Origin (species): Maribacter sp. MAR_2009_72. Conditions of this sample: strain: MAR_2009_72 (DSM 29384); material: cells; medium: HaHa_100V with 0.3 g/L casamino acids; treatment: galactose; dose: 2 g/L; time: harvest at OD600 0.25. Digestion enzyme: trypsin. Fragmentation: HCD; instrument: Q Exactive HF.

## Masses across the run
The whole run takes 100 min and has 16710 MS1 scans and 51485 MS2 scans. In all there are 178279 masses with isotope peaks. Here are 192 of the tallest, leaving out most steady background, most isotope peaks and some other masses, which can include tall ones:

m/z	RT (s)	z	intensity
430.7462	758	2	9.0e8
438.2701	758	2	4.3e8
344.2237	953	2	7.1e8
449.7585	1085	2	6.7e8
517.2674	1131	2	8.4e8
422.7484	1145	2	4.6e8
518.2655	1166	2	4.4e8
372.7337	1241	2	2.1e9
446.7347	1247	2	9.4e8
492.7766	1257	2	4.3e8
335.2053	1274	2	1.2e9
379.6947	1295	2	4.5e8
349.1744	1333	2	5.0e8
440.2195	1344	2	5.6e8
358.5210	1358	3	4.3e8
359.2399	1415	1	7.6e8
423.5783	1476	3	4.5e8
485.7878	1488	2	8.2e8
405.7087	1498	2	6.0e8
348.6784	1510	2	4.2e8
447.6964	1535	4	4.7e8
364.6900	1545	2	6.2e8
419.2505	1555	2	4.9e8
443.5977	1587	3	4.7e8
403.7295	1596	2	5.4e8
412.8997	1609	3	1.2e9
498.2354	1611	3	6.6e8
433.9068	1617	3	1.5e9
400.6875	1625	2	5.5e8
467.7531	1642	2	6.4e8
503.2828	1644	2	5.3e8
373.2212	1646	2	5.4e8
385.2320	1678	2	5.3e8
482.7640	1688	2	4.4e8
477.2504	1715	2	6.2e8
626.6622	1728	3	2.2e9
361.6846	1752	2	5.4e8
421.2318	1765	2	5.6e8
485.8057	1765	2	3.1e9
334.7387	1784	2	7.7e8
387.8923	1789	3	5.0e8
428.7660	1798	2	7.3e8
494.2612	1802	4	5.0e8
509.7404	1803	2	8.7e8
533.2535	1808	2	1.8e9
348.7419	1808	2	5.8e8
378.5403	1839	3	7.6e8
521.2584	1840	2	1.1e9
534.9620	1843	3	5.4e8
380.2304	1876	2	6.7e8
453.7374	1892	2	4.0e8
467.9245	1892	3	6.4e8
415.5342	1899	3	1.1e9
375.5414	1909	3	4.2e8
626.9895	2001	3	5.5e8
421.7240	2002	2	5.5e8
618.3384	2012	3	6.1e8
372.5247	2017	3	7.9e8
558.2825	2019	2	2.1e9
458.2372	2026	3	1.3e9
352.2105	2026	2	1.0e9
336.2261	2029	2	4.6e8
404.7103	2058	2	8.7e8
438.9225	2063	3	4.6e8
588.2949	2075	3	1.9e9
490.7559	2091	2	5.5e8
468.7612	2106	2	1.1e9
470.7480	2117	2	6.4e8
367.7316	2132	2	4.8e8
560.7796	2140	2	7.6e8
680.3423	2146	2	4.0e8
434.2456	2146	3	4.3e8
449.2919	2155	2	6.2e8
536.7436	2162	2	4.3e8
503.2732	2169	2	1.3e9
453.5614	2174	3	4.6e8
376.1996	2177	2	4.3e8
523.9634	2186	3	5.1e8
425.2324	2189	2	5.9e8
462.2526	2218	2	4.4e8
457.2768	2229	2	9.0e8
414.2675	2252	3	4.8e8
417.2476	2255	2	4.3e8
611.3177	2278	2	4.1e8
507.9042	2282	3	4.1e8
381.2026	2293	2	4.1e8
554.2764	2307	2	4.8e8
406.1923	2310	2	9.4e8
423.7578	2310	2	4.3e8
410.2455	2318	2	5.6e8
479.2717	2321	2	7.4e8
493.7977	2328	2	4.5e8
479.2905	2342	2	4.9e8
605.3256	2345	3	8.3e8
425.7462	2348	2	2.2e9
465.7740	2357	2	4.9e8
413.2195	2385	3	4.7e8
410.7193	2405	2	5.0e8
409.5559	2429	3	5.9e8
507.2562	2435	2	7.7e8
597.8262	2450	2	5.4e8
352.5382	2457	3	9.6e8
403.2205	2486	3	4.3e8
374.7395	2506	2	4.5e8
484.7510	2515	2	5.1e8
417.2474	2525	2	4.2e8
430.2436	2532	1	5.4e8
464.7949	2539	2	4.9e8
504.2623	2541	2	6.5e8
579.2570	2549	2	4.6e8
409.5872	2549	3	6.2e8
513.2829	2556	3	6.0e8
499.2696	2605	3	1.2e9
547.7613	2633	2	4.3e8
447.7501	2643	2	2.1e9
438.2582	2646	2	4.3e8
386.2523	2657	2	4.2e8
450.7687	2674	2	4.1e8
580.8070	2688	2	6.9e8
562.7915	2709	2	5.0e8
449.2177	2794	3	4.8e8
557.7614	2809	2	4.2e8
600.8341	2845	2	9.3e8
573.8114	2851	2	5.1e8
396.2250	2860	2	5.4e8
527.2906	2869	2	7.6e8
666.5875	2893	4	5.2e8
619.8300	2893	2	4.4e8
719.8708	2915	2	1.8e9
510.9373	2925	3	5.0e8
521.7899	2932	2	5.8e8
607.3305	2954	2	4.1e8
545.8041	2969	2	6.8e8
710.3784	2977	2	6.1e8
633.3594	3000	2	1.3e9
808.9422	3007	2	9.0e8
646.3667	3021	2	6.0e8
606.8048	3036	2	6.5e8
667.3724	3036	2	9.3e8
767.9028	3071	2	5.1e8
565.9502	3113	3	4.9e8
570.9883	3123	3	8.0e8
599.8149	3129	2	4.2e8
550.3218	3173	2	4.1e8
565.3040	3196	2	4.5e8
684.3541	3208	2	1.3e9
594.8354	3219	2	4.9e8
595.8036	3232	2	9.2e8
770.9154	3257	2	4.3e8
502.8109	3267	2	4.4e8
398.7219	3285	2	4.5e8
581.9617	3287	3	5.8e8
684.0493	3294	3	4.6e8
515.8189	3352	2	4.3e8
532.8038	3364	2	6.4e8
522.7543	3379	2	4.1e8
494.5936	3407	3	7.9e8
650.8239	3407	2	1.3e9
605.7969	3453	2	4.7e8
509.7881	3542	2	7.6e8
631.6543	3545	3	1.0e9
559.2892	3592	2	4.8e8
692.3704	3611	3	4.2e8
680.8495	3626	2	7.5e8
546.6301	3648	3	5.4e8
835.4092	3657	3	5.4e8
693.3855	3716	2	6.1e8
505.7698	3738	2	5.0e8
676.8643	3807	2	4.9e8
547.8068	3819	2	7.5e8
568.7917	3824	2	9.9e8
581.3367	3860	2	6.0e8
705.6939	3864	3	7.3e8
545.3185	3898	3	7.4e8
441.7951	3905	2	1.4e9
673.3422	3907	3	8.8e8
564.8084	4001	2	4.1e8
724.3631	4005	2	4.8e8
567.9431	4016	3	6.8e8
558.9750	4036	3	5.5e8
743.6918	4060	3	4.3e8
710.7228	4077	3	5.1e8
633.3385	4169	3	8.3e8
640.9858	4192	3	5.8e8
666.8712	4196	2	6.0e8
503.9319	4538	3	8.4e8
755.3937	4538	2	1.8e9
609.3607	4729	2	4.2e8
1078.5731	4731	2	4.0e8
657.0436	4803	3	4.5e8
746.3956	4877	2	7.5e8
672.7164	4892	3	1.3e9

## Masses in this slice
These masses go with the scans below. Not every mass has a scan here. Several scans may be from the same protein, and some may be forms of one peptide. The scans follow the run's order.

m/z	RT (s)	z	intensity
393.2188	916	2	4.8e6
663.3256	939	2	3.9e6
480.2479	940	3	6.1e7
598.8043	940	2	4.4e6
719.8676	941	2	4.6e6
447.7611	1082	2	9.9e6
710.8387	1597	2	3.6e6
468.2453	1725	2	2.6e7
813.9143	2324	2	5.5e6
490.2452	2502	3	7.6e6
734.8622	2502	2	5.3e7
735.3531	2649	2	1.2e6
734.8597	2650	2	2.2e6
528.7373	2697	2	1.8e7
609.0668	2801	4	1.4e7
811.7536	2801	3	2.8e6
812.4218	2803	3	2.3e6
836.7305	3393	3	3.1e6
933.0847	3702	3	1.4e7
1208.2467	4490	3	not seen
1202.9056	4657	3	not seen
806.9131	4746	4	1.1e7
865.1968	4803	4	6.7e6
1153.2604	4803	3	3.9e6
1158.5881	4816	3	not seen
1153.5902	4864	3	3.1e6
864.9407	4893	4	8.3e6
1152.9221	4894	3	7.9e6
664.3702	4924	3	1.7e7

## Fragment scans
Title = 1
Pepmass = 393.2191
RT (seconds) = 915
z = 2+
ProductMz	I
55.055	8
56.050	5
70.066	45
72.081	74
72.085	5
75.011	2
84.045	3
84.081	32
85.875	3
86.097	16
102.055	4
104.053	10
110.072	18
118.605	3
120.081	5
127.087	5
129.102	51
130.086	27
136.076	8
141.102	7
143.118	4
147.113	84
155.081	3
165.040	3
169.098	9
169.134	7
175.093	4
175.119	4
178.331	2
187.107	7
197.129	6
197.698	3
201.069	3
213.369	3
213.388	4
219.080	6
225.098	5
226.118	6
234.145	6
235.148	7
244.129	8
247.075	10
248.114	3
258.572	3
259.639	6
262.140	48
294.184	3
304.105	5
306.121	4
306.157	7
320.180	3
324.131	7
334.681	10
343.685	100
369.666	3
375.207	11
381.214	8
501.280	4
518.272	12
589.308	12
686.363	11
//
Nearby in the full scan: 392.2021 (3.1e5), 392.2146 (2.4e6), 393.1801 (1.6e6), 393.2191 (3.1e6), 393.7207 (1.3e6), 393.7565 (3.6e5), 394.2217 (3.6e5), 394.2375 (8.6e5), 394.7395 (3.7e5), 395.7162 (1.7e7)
Sequences that fit: {"VPAHSFK": "99%"}
Source protein: prolyl oligopeptidase (SAMN05192545_3521, A0ABY0UY37, Maribacter dokdonensis)
Annotated peaks: 147.113 (y1), 294.184 (y2), 381.214 (y3), 518.272 (y4), 259.639 (y4 2+), 589.308 (y5), 686.363 (y6), 343.685 (y6 2+), 197.129 (b2), 129.102 (y1-H2O), 130.086 (y1-NH3), 334.681 (y6-H2O 2+), 169.134 (a2), 141.102 (PA-CO internal), 169.098 (PA internal), 225.098 (HS internal), 306.157 (PAH internal), 70.066 (immonium P), 72.081 (immonium V), 84.081 (immonium K-NH3), 110.072 (immonium H), 120.081 (immonium F)

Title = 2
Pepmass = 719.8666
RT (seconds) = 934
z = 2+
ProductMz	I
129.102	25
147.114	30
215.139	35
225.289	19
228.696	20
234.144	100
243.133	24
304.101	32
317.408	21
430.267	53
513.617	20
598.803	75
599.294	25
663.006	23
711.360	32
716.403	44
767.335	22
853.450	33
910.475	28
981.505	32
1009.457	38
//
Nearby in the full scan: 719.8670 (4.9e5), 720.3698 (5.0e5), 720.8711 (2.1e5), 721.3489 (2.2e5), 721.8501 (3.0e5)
Sequences that fit: {"IETNAGHGAGTPVSK": "99%"}
Source protein: prolyl oligopeptidase (SAMN05192545_3521, A0ABY0UY37, Maribacter dokdonensis)
Annotated peaks: 147.114 (y1), 234.144 (y2), 430.267 (y4), 716.403 (y8), 853.450 (y9), 910.475 (y10), 981.505 (y11), 598.803 (y13 2+), 243.133 (b2), 1009.457 (b11), 129.102 (y1-H2O), 215.139 (a2), 711.360 (parent-NH3 2+)

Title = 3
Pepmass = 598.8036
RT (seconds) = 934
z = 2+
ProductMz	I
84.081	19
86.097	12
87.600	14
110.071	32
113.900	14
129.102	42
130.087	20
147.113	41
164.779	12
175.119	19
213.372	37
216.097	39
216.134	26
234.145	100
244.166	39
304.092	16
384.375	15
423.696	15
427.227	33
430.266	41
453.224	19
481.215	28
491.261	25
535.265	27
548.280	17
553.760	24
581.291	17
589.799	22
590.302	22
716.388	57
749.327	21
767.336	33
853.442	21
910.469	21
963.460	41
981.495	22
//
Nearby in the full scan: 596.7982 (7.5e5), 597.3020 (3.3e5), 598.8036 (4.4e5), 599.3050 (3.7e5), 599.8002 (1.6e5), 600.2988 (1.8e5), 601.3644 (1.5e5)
Relative to scan 2, this peptide measures about 242.13 Da lighter. The two peak together, so the shorter may have broken off the longer in the ion source. The peaks in common include that scan's y1, y2, y4, y8, y9, y10 and y11. Shifted by that mass: scan 2's b11 to 767.336 (b9 here).
Sequences that fit: {"TNAGHGAGTPVSK": "99%"}
Source protein: prolyl oligopeptidase (SAMN05192545_3521, A0ABY0UY37, Maribacter dokdonensis)
Annotated peaks: 147.113 (y1), 234.145 (y2), 430.266 (y4), 716.388 (y8), 853.442 (y9), 427.227 (y9 2+), 910.469 (y10), 981.495 (y11), 491.261 (y11 2+), 548.280 (y12 2+), 216.097 (b2), 481.215 (b5), 767.336 (b9), 963.460 (b11), 129.102 (y1-H2O), 130.087 (y1-NH3), 216.134 (y2-H2O), 749.327 (b9-H2O), 423.696 (b10-H2O 2+), 589.799 (parent-H2O 2+), 590.302 (parent-NH3 2+), 84.081 (immonium K-NH3), 110.071 (immonium H)

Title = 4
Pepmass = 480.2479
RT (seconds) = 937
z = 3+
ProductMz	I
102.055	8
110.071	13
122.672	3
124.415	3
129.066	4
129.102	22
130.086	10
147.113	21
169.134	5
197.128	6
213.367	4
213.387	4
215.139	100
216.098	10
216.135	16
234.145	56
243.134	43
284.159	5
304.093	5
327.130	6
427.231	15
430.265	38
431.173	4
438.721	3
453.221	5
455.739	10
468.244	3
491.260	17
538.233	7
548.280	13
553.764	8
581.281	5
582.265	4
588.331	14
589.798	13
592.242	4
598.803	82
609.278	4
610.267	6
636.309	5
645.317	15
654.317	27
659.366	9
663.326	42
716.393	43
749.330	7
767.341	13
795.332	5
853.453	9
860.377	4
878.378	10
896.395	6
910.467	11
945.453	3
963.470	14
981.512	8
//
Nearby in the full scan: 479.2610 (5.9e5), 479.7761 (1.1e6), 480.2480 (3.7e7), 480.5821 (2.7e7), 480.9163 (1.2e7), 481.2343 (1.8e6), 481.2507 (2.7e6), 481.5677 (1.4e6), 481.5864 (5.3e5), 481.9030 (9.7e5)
The same neutral mass as scan 2, in a different charge state and at about the same time. The peaks in common include that scan's y1, y2, y4, y8, y9, y10, y11 and y13 2+.
Sequences that fit: {"IETNAGHGAGTPVSK": "99%"}
Source protein: prolyl oligopeptidase (SAMN05192545_3521, A0ABY0UY37, Maribacter dokdonensis)
Annotated peaks: 147.113 (y1), 234.145 (y2), 430.265 (y4), 588.331 (y6), 659.366 (y7), 716.393 (y8), 853.453 (y9), 427.231 (y9 2+), 910.467 (y10), 455.739 (y10 2+), 981.512 (y11), 491.260 (y11 2+), 548.280 (y12 2+), 598.803 (y13 2+), 663.326 (y14 2+), 243.134 (b2), 553.764 (b12 2+), 129.102 (y1-H2O), 130.086 (y1-NH3), 216.135 (y2-H2O), 589.798 (y13-H2O 2+), 654.317 (y14-H2O 2+), 215.139 (a2), 129.066 (AG internal), 169.134 (PV-CO internal), 197.128 (PV internal), 216.098 (TN internal), 284.159 (PVS internal), 102.055 (immonium E), 110.071 (immonium H)

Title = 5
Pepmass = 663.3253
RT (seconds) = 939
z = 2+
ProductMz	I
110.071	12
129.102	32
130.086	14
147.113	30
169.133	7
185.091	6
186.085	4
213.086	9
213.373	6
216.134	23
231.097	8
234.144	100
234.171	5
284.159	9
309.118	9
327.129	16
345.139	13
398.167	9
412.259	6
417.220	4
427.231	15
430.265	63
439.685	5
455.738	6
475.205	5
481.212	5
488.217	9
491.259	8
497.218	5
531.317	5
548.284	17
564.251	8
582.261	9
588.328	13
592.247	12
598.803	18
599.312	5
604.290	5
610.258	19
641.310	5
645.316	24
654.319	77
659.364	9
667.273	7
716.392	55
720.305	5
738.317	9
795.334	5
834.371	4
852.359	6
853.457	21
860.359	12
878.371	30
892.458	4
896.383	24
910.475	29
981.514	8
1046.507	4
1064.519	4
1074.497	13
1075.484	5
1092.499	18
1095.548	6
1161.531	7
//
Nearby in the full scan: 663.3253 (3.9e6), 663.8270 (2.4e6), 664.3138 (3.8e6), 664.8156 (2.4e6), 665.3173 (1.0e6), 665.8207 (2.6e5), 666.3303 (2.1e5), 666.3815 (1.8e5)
Compared with scan 2, this peptide measures about 113.08 Da lighter. The two peak together, so the shorter may have broken off the longer in the ion source. Shared peaks include that scan's y1, y2, y4, y8, y9, y10, y11 and y13 2+. Moved by the same mass: scan 2's b11 to 896.383 (b10 here).
Sequences that fit: {"ETNAGHGAGTPVSK": "99%"}
Source protein: prolyl oligopeptidase (SAMN05192545_3521, A0ABY0UY37, Maribacter dokdonensis)
Annotated peaks: 147.113 (y1), 234.144 (y2), 430.265 (y4), 531.317 (y5), 588.328 (y6), 659.364 (y7), 716.392 (y8), 853.457 (y9), 427.231 (y9 2+), 910.475 (y10), 455.738 (y10 2+), 981.514 (y11), 491.259 (y11 2+), 1095.548 (y12), 548.284 (y12 2+), 598.803 (y13 2+), 231.097 (b2), 345.139 (b3), 610.258 (b6), 667.273 (b7), 738.317 (b8), 795.334 (b9), 398.167 (b9 2+), 896.383 (b10), 497.218 (b11 2+), 1092.499 (b12), 129.102 (y1-H2O), 130.086 (y1-NH3), 216.134 (y2-H2O), 412.259 (y4-H2O), 892.458 (y10-H2O), 213.086 (b2-H2O), 327.129 (b3-H2O), 592.247 (b6-H2O), 720.305 (b8-H2O), 878.371 (b10-H2O), 439.685 (b10-H2O 2+), 488.217 (b11-H2O 2+), 1074.497 (b12-H2O), 1075.484 (b12-NH3), 1161.531 (b13-H2O), 582.261 (a6), 654.319 (parent-H2O 2+), 186.085 (NA internal), 284.159 (PVS internal), 110.071 (immonium H)

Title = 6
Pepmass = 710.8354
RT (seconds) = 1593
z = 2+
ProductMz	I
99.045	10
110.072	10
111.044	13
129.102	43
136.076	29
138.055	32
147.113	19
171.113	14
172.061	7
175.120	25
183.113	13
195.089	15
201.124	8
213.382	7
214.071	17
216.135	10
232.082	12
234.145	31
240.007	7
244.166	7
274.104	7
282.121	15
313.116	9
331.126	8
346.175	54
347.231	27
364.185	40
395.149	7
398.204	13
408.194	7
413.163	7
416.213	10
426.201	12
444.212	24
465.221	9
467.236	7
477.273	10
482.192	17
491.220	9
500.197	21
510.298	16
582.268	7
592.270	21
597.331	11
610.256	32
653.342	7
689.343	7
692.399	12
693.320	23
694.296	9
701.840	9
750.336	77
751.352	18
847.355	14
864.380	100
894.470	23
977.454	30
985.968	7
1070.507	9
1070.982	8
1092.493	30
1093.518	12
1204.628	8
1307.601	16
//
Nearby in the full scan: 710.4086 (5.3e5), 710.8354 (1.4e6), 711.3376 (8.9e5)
Sequences that fit: {"IGGTDLNGTTNSDR": "99%"}
Annotated peaks: 175.120 (y1), 491.220 (y4), 592.270 (y5), 693.320 (y6), 750.336 (y7), 864.380 (y8), 977.454 (y9), 1092.493 (y10), 1307.601 (y13), 171.113 (b2), 444.212 (b5), 847.355 (y8-NH3), 426.201 (b5-H2O), 416.213 (a5), 701.840 (parent-H2O 2+), 274.104 (GTD internal), 331.126 (GGTD internal)

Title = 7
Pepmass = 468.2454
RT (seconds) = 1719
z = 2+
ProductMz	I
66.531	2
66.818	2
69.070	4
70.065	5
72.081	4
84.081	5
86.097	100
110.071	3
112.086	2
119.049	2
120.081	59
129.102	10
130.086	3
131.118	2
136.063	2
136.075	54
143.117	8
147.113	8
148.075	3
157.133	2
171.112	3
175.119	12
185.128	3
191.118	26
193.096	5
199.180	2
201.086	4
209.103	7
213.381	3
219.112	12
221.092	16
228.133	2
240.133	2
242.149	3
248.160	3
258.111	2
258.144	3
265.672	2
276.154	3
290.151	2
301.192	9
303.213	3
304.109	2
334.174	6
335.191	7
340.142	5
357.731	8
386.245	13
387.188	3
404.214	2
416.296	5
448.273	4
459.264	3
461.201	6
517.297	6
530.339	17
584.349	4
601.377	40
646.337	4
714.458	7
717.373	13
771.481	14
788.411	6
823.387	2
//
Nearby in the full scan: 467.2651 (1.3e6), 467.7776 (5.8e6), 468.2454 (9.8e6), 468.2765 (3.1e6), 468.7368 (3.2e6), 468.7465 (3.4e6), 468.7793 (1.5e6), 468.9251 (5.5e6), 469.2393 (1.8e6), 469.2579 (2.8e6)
Sequences that fit: {"FAAELQEK": "99%"}
Source protein: prolyl oligopeptidase (SAMN05192545_3521, A0ABY0UY37, Maribacter dokdonensis)
Annotated peaks: 147.113 (y1), 276.154 (y2), 404.214 (y3), 517.297 (y4), 646.337 (y5), 717.373 (y6), 788.411 (y7), 219.112 (b2), 290.151 (b3), 129.102 (y1-H2O), 130.086 (y1-NH3), 258.144 (y2-H2O), 387.188 (y3-NH3), 191.118 (a2), 201.086 (AE internal), 242.149 (LQ internal), 84.081 (immonium K-NH3), 86.097 (immonium L/I), 120.081 (immonium F)

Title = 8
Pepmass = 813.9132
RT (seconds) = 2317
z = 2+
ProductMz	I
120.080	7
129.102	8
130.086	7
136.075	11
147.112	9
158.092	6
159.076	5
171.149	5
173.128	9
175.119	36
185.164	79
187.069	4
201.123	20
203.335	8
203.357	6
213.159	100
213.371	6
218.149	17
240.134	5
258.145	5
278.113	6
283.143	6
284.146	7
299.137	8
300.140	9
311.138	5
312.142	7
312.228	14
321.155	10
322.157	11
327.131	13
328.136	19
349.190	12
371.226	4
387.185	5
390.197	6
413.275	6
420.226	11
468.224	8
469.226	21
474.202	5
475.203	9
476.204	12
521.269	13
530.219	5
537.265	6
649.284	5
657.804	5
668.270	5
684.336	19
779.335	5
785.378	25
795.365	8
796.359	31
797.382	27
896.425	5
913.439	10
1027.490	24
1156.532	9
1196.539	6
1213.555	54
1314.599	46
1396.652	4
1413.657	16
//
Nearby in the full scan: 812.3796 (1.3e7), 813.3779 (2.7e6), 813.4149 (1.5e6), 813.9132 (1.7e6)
Sequences that fit: {"LVVTGENQTYTAMAK picked at isotope +1": "99%"}
Annotated peaks: 147.112 (y1), 218.149 (y2), 349.190 (y3), 420.226 (y4), 521.269 (y5), 684.336 (y6), 785.378 (y7), 913.439 (y8), 1027.490 (y9), 1156.532 (y10), 1213.555 (y11), 1314.599 (y12), 657.804 (y12 2+), 1413.657 (y13), 213.159 (b2), 312.228 (b3), 413.275 (b4), 129.102 (y1-H2O), 130.086 (y1-NH3), 201.123 (y2-NH3), 896.425 (y8-NH3), 1196.539 (y11-NH3), 649.284 (y12-NH3 2+), 1396.652 (y13-NH3), 185.164 (a2), 159.076 (TG internal), 240.134 (VTG-H2O internal), 258.145 (VTG internal), 387.185 (VTGE internal), 136.075 (immonium Y)

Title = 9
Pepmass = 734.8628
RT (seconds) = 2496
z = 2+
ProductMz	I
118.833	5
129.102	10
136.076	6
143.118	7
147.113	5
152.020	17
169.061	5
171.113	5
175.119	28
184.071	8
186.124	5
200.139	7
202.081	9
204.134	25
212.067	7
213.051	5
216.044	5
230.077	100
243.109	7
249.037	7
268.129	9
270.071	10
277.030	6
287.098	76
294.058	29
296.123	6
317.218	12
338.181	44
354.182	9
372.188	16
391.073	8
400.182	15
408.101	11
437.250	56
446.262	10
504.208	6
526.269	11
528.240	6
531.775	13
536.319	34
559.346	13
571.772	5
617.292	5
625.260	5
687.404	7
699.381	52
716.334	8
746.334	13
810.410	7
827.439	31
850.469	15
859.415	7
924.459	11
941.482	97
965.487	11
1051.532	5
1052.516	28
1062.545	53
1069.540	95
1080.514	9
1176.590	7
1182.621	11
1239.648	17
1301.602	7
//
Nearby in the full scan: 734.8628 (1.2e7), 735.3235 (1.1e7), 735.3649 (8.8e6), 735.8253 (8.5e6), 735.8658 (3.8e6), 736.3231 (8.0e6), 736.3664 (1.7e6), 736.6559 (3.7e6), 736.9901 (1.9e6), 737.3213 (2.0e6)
Sequences that fit: {"NDGLQNQYVVYR": "99%"}
Source protein: prolyl oligopeptidase (SAMN05192545_3521, A0ABY0UY37, Maribacter dokdonensis)
Annotated peaks: 175.119 (y1), 338.181 (y2), 437.250 (y3), 536.319 (y4), 699.381 (y5), 827.439 (y6), 941.482 (y7), 1069.540 (y8), 1182.621 (y9), 1239.648 (y10), 230.077 (b2), 287.098 (b3), 400.182 (b4), 528.240 (b5), 810.410 (y6-NH3), 924.459 (y7-NH3), 1052.516 (y8-NH3), 212.067 (b2-H2O), 213.051 (b2-NH3), 270.071 (b3-NH3), 625.260 (b6-NH3), 202.081 (a2), 372.188 (a4), 143.118 (GL-CO internal), 171.113 (GL internal), 243.109 (QN internal), 136.076 (immonium Y)

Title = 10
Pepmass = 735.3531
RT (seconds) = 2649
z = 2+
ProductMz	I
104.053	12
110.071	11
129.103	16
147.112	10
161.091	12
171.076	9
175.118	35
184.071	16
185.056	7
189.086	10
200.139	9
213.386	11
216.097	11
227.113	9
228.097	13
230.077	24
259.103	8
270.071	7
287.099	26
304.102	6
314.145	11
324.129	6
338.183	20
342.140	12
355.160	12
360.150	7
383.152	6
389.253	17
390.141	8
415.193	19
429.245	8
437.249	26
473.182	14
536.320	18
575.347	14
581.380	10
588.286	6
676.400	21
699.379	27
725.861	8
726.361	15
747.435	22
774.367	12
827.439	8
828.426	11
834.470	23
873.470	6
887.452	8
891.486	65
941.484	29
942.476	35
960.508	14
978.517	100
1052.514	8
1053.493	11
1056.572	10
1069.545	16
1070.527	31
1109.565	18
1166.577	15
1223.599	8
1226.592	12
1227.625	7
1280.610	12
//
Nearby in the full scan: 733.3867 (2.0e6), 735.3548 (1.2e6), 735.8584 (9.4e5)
Sequences that fit: {"NDGLQN[Deamidated]QYVVYR": "45%", "NDGLQNQ[Deamidated]YVVYR": "25%", "NDGLQ[Deamidated]NQYVVYR": "25%"}
Same sequence; the site is what is uncertain.
Source protein: prolyl oligopeptidase (SAMN05192545_3521, A0ABY0UY37, Maribacter dokdonensis)
Annotated peaks, taking the likeliest candidate: 175.118 (y1), 338.183 (y2), 437.249 (y3), 536.320 (y4), 699.379 (y5), 827.439 (y6), 942.476 (y7), 1070.527 (y8), 230.077 (b2), 287.099 (b3), 1053.493 (y8-NH3), 1166.577 (y9-NH3), 1223.599 (y10-NH3), 270.071 (b3-NH3), 383.152 (b4-NH3), 259.103 (a3)

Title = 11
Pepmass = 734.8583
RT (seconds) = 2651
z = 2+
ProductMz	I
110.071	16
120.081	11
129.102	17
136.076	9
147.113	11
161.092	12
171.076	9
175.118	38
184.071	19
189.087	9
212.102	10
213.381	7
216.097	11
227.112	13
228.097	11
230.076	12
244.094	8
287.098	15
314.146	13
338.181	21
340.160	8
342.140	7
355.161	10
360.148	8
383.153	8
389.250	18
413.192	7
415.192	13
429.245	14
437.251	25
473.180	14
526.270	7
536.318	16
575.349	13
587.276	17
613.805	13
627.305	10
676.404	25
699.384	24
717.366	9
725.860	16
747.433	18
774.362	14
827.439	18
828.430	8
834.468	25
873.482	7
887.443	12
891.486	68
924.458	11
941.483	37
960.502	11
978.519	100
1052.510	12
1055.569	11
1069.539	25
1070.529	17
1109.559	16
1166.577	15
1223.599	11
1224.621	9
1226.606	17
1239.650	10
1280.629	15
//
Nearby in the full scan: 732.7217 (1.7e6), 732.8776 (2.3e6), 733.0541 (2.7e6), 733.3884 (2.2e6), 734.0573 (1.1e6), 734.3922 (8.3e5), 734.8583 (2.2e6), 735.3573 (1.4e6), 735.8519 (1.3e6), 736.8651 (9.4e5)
The same precursor as scan 9, but 3 min later. Recurring here: scan 9's y2, y3, y4, y5, y6, y7, y8 and y10.
Sequences that fit: {"NDGLQNQYVVYR": "90%"}
Source protein: prolyl oligopeptidase (SAMN05192545_3521, A0ABY0UY37, Maribacter dokdonensis)
Annotated peaks: 175.118 (y1), 338.181 (y2), 437.251 (y3), 536.318 (y4), 699.384 (y5), 827.439 (y6), 941.483 (y7), 1069.539 (y8), 1239.650 (y10), 230.076 (b2), 287.098 (b3), 924.458 (y7-NH3), 1052.510 (y8-NH3), 383.153 (b4-NH3), 725.860 (parent-H2O 2+), 136.076 (immonium Y)

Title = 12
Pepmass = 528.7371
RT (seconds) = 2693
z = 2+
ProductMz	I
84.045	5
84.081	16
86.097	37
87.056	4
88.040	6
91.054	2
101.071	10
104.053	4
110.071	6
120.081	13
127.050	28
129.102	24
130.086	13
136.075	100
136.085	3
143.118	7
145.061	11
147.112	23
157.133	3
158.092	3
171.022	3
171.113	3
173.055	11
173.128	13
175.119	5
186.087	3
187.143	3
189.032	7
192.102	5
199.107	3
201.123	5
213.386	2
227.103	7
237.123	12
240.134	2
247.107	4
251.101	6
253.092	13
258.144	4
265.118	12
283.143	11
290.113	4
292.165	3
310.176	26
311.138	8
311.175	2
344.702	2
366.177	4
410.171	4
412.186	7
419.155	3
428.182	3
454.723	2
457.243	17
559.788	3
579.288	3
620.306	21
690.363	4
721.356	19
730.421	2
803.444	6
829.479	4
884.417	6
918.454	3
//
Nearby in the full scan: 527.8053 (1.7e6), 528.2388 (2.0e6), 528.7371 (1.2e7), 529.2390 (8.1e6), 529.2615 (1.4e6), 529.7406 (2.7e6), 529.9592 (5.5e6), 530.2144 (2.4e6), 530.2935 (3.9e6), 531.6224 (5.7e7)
Sequences that fit: {"GDYTYFYK": "99%"}
Source protein: prolyl oligopeptidase (SAMN05192545_3521, A0ABY0UY37, Maribacter dokdonensis)
Annotated peaks: 147.112 (y1), 310.176 (y2), 457.243 (y3), 620.306 (y4), 721.356 (y5), 884.417 (y6), 173.055 (b2), 129.102 (y1-H2O), 130.086 (y1-NH3), 292.165 (y2-H2O), 419.155 (b4-H2O), 145.061 (a2), 237.123 (YT-CO internal), 247.107 (YT-H2O internal), 265.118 (YT internal), 283.143 (YF-CO internal), 311.138 (YF internal), 410.171 (YTY-H2O internal), 412.186 (TYF internal), 428.182 (YTY internal), 84.081 (immonium K-NH3), 88.040 (immonium D), 120.081 (immonium F), 136.075 (immonium Y)

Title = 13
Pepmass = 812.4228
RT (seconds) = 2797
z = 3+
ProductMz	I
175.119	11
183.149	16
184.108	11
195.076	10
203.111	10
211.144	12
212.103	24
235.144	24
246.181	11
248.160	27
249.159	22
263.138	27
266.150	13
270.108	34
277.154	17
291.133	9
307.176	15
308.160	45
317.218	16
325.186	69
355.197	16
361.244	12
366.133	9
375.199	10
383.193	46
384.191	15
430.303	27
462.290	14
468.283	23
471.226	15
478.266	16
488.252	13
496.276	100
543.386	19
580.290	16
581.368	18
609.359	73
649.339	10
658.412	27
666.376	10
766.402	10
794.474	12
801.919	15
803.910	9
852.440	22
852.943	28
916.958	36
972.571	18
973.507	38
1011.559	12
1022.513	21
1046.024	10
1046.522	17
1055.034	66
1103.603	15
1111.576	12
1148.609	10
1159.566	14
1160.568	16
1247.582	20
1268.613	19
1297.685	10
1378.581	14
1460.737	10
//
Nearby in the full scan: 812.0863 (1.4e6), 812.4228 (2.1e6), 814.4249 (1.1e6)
Sequences that fit: {"NPIYLETAAYGHMGKEPVTITK picked at isotope +2": "99%"}
Annotated peaks: 248.160 (y2), 361.244 (y3), 462.290 (y4), 658.412 (y6), 972.571 (y9), 1103.603 (y10), 1297.685 (y12), 649.339 (y12 2+), 1460.737 (y13), 766.402 (y14 2+), 801.919 (y15 2+), 852.440 (y16 2+), 916.958 (y17 2+), 1055.034 (y19 2+), 1111.576 (y20 2+), 212.103 (b2), 325.186 (b3), 488.252 (b4), 973.507 (b9), 1046.024 (y19-H2O 2+), 1046.522 (y19-NH3 2+), 195.076 (b2-NH3), 307.176 (b3-H2O), 308.160 (b3-NH3), 471.226 (b4-NH3), 184.108 (a2), 183.149 (PI-CO internal), 211.144 (PI internal), 249.159 (IY-CO internal), 277.154 (IY internal), 355.197 (KEP internal), 852.943 (y16 2+ isotope)

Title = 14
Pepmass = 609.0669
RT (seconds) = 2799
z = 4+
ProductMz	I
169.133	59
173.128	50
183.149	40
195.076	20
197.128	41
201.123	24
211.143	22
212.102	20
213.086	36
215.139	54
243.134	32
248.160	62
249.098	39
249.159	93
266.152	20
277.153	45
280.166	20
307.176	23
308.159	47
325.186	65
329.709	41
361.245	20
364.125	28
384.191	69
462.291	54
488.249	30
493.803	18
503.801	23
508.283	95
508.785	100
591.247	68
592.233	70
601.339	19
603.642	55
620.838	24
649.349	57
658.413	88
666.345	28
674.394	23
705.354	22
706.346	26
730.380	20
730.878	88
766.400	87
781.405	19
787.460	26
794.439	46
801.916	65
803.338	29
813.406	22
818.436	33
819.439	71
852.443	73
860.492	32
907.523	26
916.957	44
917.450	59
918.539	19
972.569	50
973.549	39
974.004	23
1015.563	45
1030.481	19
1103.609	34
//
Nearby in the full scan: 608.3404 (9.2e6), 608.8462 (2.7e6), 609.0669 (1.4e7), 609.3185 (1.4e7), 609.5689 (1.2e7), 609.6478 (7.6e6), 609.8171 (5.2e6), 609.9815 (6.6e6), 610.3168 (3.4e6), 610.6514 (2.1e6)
Sequences that fit: {"NPIYLETAAYGHMGKEPVTITK": "99%"}
Annotated peaks: 248.160 (y2), 361.245 (y3), 462.291 (y4), 658.413 (y6), 329.709 (y6 2+), 787.460 (y7), 972.569 (y9), 1103.609 (y10), 620.838 (y11 2+), 649.349 (y12 2+), 730.878 (y13 2+), 766.400 (y14 2+), 801.916 (y15 2+), 852.443 (y16 2+), 916.957 (y17 2+), 212.102 (b2), 325.186 (b3), 488.249 (b4), 601.339 (b5), 730.380 (b6), 195.076 (b2-NH3), 307.176 (b3-H2O), 308.159 (b3-NH3), 813.406 (b7-H2O)

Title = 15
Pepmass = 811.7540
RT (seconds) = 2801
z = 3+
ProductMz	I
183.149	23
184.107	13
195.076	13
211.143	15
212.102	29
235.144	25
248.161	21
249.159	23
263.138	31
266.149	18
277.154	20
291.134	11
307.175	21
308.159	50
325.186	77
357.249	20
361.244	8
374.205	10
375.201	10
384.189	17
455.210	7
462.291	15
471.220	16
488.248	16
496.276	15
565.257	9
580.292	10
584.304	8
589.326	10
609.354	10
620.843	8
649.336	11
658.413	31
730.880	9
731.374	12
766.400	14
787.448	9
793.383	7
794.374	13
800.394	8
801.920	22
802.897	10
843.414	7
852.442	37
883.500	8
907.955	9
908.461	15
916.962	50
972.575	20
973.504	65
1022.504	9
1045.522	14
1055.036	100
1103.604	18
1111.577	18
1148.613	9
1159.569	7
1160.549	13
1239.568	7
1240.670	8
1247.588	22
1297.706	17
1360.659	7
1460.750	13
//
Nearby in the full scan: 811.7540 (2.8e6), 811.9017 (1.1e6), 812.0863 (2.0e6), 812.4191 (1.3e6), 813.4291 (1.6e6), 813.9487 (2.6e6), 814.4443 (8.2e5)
Same neutral mass as scan 14, in a different charge state and at about the same time. Recurring here: that scan's y9, y10, y11 2+, y13 2+, y14 2+, y15 2+, y16 2+ and y17 2+.
Sequences that fit: {"NPIYLETAAYGHMGKEPVTITK": "99%"}
Annotated peaks: 248.161 (y2), 361.244 (y3), 462.291 (y4), 658.413 (y6), 787.448 (y7), 972.575 (y9), 1103.604 (y10), 1240.670 (y11), 620.843 (y11 2+), 1460.750 (y13), 730.880 (y13 2+), 766.400 (y14 2+), 801.920 (y15 2+), 852.442 (y16 2+), 916.962 (y17 2+), 1055.036 (y19 2+), 1111.577 (y20 2+), 212.102 (b2), 325.186 (b3), 488.248 (b4), 973.504 (b9), 907.955 (y17-H2O 2+), 195.076 (b2-NH3), 307.175 (b3-H2O), 308.159 (b3-NH3), 471.220 (b4-NH3), 584.304 (b5-NH3), 184.107 (a2), 183.149 (PI-CO internal), 211.143 (PI internal), 249.159 (IY-CO internal), 277.154 (IY internal), 374.205 (PIY internal), 908.461 (y17-H2O 2+ isotope)

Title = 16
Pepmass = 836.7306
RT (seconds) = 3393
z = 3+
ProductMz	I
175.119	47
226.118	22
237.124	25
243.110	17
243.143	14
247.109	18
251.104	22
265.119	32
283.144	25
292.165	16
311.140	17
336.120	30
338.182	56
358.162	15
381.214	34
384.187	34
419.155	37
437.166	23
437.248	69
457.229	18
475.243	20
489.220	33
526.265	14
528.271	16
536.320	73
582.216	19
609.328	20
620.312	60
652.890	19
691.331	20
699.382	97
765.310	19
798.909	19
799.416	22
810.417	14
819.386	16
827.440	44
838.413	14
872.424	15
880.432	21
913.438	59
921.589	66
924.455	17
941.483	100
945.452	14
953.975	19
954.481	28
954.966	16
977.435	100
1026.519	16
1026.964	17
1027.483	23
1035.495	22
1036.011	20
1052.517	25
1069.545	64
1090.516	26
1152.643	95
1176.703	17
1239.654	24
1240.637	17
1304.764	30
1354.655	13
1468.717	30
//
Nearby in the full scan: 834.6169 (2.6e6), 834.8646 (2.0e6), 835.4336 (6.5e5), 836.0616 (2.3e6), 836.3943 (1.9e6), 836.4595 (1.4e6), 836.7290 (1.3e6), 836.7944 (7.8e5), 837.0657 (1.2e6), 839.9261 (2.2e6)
Sequences that fit: {"GDYTYFYKNDGLQNQYVVYR picked at isotope +2": "99%"}
Source protein: prolyl oligopeptidase (SAMN05192545_3521, A0ABY0UY37, Maribacter dokdonensis)
Annotated peaks: 175.119 (y1), 338.182 (y2), 437.248 (y3), 536.320 (y4), 699.382 (y5), 827.440 (y6), 941.483 (y7), 1069.545 (y8), 1239.654 (y10), 1468.717 (y12), 798.909 (y13 2+), 880.432 (y14 2+), 953.975 (y15 2+), 1035.495 (y16 2+), 336.120 (b3), 437.166 (b4), 810.417 (y6-NH3), 924.455 (y7-NH3), 1052.517 (y8-NH3), 945.452 (y15-NH3 2+), 419.155 (b4-H2O), 582.216 (b5-H2O), 1026.964 (b17-NH3 2+), 237.124 (YT-CO internal), 243.110 (QN internal), 243.143 (KN internal), 247.109 (YT-H2O internal), 265.119 (YT internal), 283.144 (YF-CO internal), 292.165 (YK internal), 311.140 (YF internal), 799.416 (y13 2+ isotope), 954.481 (y15 2+ isotope)

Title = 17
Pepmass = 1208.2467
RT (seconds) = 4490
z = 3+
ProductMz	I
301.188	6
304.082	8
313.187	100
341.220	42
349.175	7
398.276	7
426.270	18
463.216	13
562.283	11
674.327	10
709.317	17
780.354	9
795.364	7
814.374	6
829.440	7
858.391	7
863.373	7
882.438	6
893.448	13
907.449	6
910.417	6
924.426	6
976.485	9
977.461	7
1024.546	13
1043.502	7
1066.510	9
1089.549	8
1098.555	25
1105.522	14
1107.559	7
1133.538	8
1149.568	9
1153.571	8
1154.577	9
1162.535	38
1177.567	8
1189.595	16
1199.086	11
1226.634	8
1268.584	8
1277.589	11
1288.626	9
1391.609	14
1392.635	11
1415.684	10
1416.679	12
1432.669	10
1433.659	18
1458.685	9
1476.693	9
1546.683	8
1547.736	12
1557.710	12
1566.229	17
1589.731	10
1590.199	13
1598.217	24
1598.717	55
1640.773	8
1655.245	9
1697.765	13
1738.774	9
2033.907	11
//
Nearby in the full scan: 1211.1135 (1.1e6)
Sequences that fit: {"IAQLPSEESSQIQKDLDEAFNDGPDLAM[Oxidation]VNSDK picked at isotope +2": "75%", "IAQLPSEESSQIQ[Deamidated]KDLDEAFNDGPDLAM[Oxidation]VNSDK picked at isotope +1": "5%", "IAQLPSEESSQ[Deamidated]IQKDLDEAFNDGPDLAM[Oxidation]VNSDK picked at isotope +1": "5%"}
Either deamidation, or the instrument picked a heavier isotope.
Annotated peaks, taking the likeliest candidate: 349.175 (y3), 463.216 (y4), 562.283 (y5), 709.317 (y6), 780.354 (y7), 893.448 (y8), 1105.522 (y10), 1162.535 (y11), 1391.609 (y13), 1738.774 (y16), 1598.217 (y29 2+), 313.187 (b3), 426.270 (b4), 829.440 (y8-CH4SO), 398.276 (a4), 1598.717 (y29 2+ isotope)

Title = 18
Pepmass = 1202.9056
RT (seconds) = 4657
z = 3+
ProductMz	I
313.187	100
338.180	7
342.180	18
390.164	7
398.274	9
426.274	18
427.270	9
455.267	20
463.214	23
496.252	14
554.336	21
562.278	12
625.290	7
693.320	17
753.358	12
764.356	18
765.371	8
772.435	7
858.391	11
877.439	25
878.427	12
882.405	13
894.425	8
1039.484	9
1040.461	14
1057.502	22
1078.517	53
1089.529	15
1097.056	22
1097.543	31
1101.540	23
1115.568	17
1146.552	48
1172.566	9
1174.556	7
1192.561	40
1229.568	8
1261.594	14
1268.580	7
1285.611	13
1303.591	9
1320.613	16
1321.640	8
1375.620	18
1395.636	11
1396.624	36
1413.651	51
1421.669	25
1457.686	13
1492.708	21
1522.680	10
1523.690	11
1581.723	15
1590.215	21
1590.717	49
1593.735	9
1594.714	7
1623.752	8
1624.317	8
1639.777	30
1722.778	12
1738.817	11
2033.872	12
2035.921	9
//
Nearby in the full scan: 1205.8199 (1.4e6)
Sequences that fit: {"IAQLPSEESSQIQKDLDEAFNDGPDLAMVNSDK picked at isotope +2": "80%", "none of these": "20%"}
Annotated peaks: 463.214 (y4), 562.278 (y5), 693.320 (y6), 764.356 (y7), 877.439 (y8), 1089.529 (y10), 1146.552 (y11), 1261.594 (y12), 1375.620 (y13), 1522.680 (y14), 1593.735 (y15), 1722.778 (y16), 1590.215 (y29 2+), 313.187 (b3), 426.274 (b4), 1115.568 (b20 2+), 1172.566 (b21 2+), 1581.723 (y29-NH3 2+), 398.274 (a4), 1523.690 (y14 isotope), 1590.717 (y29 2+ isotope)

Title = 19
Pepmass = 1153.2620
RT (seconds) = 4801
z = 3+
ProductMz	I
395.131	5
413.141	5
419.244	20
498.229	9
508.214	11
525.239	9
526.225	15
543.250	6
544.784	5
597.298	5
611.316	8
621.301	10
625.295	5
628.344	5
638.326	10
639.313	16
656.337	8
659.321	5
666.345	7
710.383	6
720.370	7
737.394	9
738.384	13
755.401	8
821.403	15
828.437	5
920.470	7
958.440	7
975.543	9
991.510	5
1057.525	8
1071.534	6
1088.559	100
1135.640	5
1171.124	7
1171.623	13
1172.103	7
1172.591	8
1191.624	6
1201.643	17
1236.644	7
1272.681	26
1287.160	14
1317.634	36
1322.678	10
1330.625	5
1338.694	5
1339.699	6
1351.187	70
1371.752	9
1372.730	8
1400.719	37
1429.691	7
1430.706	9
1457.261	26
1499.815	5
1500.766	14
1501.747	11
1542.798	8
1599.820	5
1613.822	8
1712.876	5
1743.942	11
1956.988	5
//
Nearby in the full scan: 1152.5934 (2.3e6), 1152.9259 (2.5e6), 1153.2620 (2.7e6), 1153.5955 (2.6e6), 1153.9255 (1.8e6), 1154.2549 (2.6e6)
Sequences that fit: {"GGSNGGLLVGATMTQRPDLMQVALPAVGVMDMLR picked at isotope +2": "99%"}
Source protein: prolyl oligopeptidase (SAMN05192545_3521, A0ABY0UY37, Maribacter dokdonensis)
Annotated peaks: 419.244 (y3), 821.403 (y7), 920.470 (y8), 991.510 (y9), 1088.559 (y10), 544.784 (y10 2+), 1201.643 (y11), 1272.681 (y12), 1371.752 (y13), 1499.815 (y14), 1743.942 (y16), 1171.124 (y21 2+), 1236.644 (y22 2+), 1287.160 (y23 2+), 1322.678 (y24 2+), 1351.187 (y25 2+), 1400.719 (y26 2+), 1457.261 (y27 2+), 543.250 (b7), 656.337 (b8), 755.401 (b9), 1500.766 (b16), 1071.534 (y10-NH3), 1613.822 (y15-NH3), 413.141 (b6-NH3), 525.239 (b7-H2O), 526.225 (b7-NH3), 638.326 (b8-H2O), 639.313 (b8-NH3), 737.394 (b9-H2O), 738.384 (b9-NH3), 628.344 (a8), 1171.623 (y21 2+ isotope)

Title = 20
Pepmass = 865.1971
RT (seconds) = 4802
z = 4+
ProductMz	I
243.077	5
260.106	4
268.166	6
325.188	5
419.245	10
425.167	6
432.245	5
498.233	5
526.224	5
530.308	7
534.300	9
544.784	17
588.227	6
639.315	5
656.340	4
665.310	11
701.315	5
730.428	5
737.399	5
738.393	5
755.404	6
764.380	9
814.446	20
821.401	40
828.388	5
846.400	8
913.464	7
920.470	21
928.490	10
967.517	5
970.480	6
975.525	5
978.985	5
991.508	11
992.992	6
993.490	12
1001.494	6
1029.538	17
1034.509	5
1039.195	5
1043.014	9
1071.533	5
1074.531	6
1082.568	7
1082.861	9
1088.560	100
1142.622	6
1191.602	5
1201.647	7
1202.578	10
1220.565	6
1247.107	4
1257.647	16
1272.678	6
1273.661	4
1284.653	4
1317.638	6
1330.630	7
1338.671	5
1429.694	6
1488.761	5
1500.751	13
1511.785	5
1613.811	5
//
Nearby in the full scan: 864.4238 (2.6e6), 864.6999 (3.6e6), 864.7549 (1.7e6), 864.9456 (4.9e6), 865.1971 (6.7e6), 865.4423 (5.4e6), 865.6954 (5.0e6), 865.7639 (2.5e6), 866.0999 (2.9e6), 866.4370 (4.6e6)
Sequences that fit: {"GGSNGGLLVGATMTQRPDLMQVALPAVGVMDMLR picked at isotope +2": "90%"}
Source protein: prolyl oligopeptidase (SAMN05192545_3521, A0ABY0UY37, Maribacter dokdonensis)
Annotated peaks: 419.245 (y3), 665.310 (y5), 764.380 (y6), 821.401 (y7), 920.470 (y8), 991.508 (y9), 1088.560 (y10), 544.784 (y10 2+), 1201.647 (y11), 1272.678 (y12), 656.340 (b8), 755.404 (b9), 1500.751 (b16), 913.464 (b19 2+), 978.985 (b20 2+), 1043.014 (b21 2+), 1071.533 (y10-NH3), 1613.811 (y15-NH3), 526.224 (b7-NH3), 639.315 (b8-NH3), 737.399 (b9-H2O), 970.480 (b20-NH3 2+), 1034.509 (b21-NH3 2+), 260.106 (MQ internal), 268.166 (PAV internal), 325.188 (PAVG internal)

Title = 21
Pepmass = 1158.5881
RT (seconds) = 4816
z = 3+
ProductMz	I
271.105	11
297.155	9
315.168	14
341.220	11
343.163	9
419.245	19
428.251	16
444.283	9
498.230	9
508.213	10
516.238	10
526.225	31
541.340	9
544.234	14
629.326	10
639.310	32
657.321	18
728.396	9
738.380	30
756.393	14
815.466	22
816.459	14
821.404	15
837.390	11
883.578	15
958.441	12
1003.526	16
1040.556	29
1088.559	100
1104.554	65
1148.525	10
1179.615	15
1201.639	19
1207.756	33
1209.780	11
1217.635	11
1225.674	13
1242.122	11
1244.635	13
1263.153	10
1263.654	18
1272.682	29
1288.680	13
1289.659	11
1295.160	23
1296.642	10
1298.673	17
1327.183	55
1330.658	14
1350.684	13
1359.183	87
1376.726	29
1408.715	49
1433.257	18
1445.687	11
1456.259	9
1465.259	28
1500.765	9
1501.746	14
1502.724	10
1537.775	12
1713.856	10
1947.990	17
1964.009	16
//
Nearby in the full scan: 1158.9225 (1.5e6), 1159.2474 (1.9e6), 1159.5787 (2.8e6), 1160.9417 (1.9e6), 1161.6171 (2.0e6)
Sequences that fit: {"GGSN[Deamidated]GGLLVGATMTQRPDLMQVALPAVGVM[Oxidation]DMLR picked at isotope +1": "90%"}
Source protein: prolyl oligopeptidase (SAMN05192545_3521, A0ABY0UY37, Maribacter dokdonensis)
Annotated peaks: 419.245 (y3), 837.390 (y7), 1104.554 (y10), 1217.635 (y11), 1288.680 (y12), 1244.635 (y22 2+), 1295.160 (y23 2+), 1330.658 (y24 2+), 1359.183 (y25 2+), 1408.715 (y26 2+), 1465.259 (y27 2+), 544.234 (b7), 657.321 (b8), 756.393 (b9), 1501.746 (b16), 1713.856 (b18), 1040.556 (y10-CH4SO), 1263.153 (y23-CH4SO 2+), 1298.673 (y24-CH4SO 2+), 1327.183 (y25-CH4SO 2+), 1350.684 (y25-NH3 2+), 1376.726 (y26-CH4SO 2+), 1433.257 (y27-CH4SO 2+), 1456.259 (y27-H2O 2+), 526.225 (b7-H2O), 639.310 (b8-H2O), 738.380 (b9-H2O), 516.238 (a7), 629.326 (a8), 728.396 (a9), 341.220 (GGLL internal), 343.163 (N[Deamidated]GGL internal), 1263.654 (y23-CH4SO 2+ isotope)

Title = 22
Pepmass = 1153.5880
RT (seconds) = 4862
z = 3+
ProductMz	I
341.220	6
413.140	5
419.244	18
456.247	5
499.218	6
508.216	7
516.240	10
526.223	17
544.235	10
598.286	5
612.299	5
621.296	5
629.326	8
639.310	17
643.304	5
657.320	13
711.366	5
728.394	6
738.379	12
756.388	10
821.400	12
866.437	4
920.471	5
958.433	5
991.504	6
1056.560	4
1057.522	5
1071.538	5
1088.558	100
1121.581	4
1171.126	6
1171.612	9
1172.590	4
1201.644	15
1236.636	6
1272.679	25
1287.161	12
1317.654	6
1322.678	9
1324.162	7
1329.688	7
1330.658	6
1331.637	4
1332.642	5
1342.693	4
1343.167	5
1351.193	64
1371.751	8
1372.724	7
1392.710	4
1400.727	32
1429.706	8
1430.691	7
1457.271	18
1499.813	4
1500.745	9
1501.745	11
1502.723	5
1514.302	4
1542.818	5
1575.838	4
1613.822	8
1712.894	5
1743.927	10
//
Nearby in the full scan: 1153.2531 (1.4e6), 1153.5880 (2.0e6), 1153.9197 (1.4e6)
Sequences that fit: {"GGSN[Deamidated]GGLLVGATMTQRPDLMQVALPAVGVMDMLR picked at isotope +2": "90%"}
Source protein: prolyl oligopeptidase (SAMN05192545_3521, A0ABY0UY37, Maribacter dokdonensis)
Annotated peaks: 419.244 (y3), 821.400 (y7), 920.471 (y8), 991.504 (y9), 1088.558 (y10), 1201.644 (y11), 1272.679 (y12), 1371.751 (y13), 1499.813 (y14), 1743.927 (y16), 1056.560 (y19 2+), 1171.126 (y21 2+), 1236.636 (y22 2+), 1287.161 (y23 2+), 1322.678 (y24 2+), 1351.193 (y25 2+), 1400.727 (y26 2+), 1457.271 (y27 2+), 544.235 (b7), 657.320 (b8), 756.388 (b9), 1501.745 (b16), 1071.538 (y10-NH3), 1613.822 (y15-NH3), 413.140 (b6-H2O), 526.223 (b7-H2O), 639.310 (b8-H2O), 738.379 (b9-H2O), 866.437 (b11-H2O), 516.240 (a7), 629.326 (a8), 728.394 (a9), 341.220 (GGLL internal)

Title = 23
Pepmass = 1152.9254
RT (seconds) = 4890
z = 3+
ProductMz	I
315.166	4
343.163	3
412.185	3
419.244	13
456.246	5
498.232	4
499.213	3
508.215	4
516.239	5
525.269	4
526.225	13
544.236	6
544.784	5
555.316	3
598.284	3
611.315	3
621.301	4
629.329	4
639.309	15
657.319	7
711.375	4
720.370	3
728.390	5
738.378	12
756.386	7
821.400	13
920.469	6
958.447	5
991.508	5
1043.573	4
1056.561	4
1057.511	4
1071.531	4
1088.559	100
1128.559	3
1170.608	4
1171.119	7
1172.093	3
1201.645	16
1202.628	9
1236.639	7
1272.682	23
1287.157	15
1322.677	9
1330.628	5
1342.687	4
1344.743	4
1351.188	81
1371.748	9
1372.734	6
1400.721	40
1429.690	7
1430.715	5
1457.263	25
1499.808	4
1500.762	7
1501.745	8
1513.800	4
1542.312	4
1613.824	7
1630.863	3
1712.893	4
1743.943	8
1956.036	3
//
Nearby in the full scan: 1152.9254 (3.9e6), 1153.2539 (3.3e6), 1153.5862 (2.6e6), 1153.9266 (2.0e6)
Sequences that fit: {"GGSN[Deamidated]GGLLVGATMTQRPDLMQVALPAVGVMDMLR": "90%"}
Source protein: prolyl oligopeptidase (SAMN05192545_3521, A0ABY0UY37, Maribacter dokdonensis)
Annotated peaks: 419.244 (y3), 821.400 (y7), 920.469 (y8), 991.508 (y9), 1088.559 (y10), 544.784 (y10 2+), 1201.645 (y11), 1272.682 (y12), 1371.748 (y13), 1499.808 (y14), 1630.863 (y15), 1743.943 (y16), 1056.561 (y19 2+), 1171.119 (y21 2+), 1236.639 (y22 2+), 1287.157 (y23 2+), 1322.677 (y24 2+), 1351.188 (y25 2+), 1400.721 (y26 2+), 1457.263 (y27 2+), 1513.800 (y28 2+), 1542.312 (y29 2+), 544.236 (b7), 657.319 (b8), 756.386 (b9), 1501.745 (b16), 1128.559 (b23 2+), 1071.531 (y10-NH3), 1613.824 (y15-NH3), 526.225 (b7-H2O), 639.309 (b8-H2O), 738.378 (b9-H2O), 516.239 (a7), 629.329 (a8), 728.390 (a9), 343.163 (N[Deamidated]GGL internal)

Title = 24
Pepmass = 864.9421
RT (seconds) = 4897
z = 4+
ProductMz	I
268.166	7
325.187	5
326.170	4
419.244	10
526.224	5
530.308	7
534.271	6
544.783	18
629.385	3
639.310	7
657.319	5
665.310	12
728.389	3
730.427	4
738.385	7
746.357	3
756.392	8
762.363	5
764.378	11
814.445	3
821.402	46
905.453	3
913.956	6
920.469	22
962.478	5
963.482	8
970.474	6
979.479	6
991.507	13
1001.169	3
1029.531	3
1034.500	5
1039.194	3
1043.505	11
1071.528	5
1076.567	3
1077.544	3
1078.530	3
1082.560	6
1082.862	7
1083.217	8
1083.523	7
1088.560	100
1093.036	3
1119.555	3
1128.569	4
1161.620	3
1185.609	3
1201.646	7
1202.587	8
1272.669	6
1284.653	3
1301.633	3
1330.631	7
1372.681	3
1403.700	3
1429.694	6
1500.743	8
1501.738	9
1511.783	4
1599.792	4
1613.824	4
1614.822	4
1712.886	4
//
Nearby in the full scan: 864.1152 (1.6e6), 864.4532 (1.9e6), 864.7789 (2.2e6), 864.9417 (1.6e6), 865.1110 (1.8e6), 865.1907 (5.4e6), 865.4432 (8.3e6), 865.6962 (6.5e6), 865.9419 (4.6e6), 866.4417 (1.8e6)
The same neutral mass as scan 23, at another charge and at about the same time. The peaks in common include that scan's y3, y7, y8, y9, y10, y10 2+, y11 and y12.
Sequences that fit: {"GGSN[Deamidated]GGLLVGATMTQRPDLMQVALPAVGVMDMLR": "80%", "none of these": "20%"}
Source protein: prolyl oligopeptidase (SAMN05192545_3521, A0ABY0UY37, Maribacter dokdonensis), if the peptide is right
Annotated peaks: 419.244 (y3), 534.271 (y4), 665.310 (y5), 764.378 (y6), 821.402 (y7), 920.469 (y8), 991.507 (y9), 1088.560 (y10), 544.783 (y10 2+), 1201.646 (y11), 1272.669 (y12), 657.319 (b8), 756.392 (b9), 1501.738 (b16), 913.956 (b19 2+), 979.479 (b20 2+), 1043.505 (b21 2+), 1093.036 (b22 2+), 1128.569 (b23 2+), 1071.528 (y10-NH3), 1613.824 (y15-NH3), 526.224 (b7-H2O), 639.310 (b8-H2O), 738.385 (b9-H2O), 905.453 (b19-NH3 2+), 970.474 (b20-H2O 2+), 1034.500 (b21-H2O 2+), 1119.555 (b23-H2O 2+), 728.389 (a9), 268.166 (PAV internal), 325.187 (PAVG internal), 326.170 (PDL internal), 1614.822 (y15-NH3 isotope)

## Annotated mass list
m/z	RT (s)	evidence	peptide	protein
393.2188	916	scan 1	VPAHSFK	prolyl oligopeptidase (A0ABY0UY37)
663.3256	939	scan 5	ETNAGHGAGTPVSK	prolyl oligopeptidase (A0ABY0UY37)
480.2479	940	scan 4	IETNAGHGAGTPVSK	prolyl oligopeptidase (A0ABY0UY37)
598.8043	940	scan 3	TNAGHGAGTPVSK	prolyl oligopeptidase (A0ABY0UY37)
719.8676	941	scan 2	IETNAGHGAGTPVSK	prolyl oligopeptidase (A0ABY0UY37)
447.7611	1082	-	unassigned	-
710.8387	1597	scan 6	IGGTDLNGTTNSDR	-
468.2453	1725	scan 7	FAAELQEK	prolyl oligopeptidase (A0ABY0UY37)
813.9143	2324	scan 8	LVVTGENQTYTAMAK picked at isotope +1	-
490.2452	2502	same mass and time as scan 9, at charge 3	NDGLQNQYVVYR	prolyl oligopeptidase (A0ABY0UY37)
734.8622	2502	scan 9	NDGLQNQYVVYR	prolyl oligopeptidase (A0ABY0UY37)
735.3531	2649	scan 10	NDGLQN[Deamidated]QYVVYR (site uncertain)	prolyl oligopeptidase (A0ABY0UY37)
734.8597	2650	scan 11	NDGLQNQYVVYR	prolyl oligopeptidase (A0ABY0UY37)
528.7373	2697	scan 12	GDYTYFYK	prolyl oligopeptidase (A0ABY0UY37)
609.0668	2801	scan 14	NPIYLETAAYGHMGKEPVTITK	-
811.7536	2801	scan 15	NPIYLETAAYGHMGKEPVTITK	-
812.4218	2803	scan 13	NPIYLETAAYGHMGKEPVTITK picked at isotope +2	-
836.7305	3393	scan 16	GDYTYFYKNDGLQNQYVVYR picked at isotope +2	prolyl oligopeptidase (A0ABY0UY37)
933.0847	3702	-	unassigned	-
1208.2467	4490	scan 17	IAQLPSEESSQIQKDLDEAFNDGPDLAM[Oxidation]VNSDK picked at isotope +2 (uncertain)	-
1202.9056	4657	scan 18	IAQLPSEESSQIQKDLDEAFNDGPDLAMVNSDK picked at isotope +2 (uncertain)	-
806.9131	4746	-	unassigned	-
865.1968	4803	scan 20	GGSNGGLLVGATMTQRPDLMQVALPAVGVMDMLR picked at isotope +2	prolyl oligopeptidase (A0ABY0UY37)
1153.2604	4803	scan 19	GGSNGGLLVGATMTQRPDLMQVALPAVGVMDMLR picked at isotope +2	prolyl oligopeptidase (A0ABY0UY37)
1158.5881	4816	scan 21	GGSN[Deamidated]GGLLVGATMTQRPDLMQVALPAVGVM[Oxidation]DMLR picked at isotope +1	prolyl oligopeptidase (A0ABY0UY37)
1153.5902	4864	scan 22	GGSN[Deamidated]GGLLVGATMTQRPDLMQVALPAVGVMDMLR picked at isotope +2	prolyl oligopeptidase (A0ABY0UY37)
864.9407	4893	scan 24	GGSN[Deamidated]GGLLVGATMTQRPDLMQVALPAVGVMDMLR (uncertain)	prolyl oligopeptidase (A0ABY0UY37), if the peptide is right
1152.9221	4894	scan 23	GGSN[Deamidated]GGLLVGATMTQRPDLMQVALPAVGVMDMLR	prolyl oligopeptidase (A0ABY0UY37)
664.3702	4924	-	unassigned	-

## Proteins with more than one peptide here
- Scans 1, 2, 3, 4, 5, 7, 9, 10, 11, 12, 16, 19, 20, 21, 22 and 23: 9 peptides of prolyl oligopeptidase (SAMN05192545_3521, A0ABY0UY37, Maribacter dokdonensis). These scans cover residues 106-125, 557-590, 647-661 and 672-686 of its 718 residues. Scan 24 may belong here too.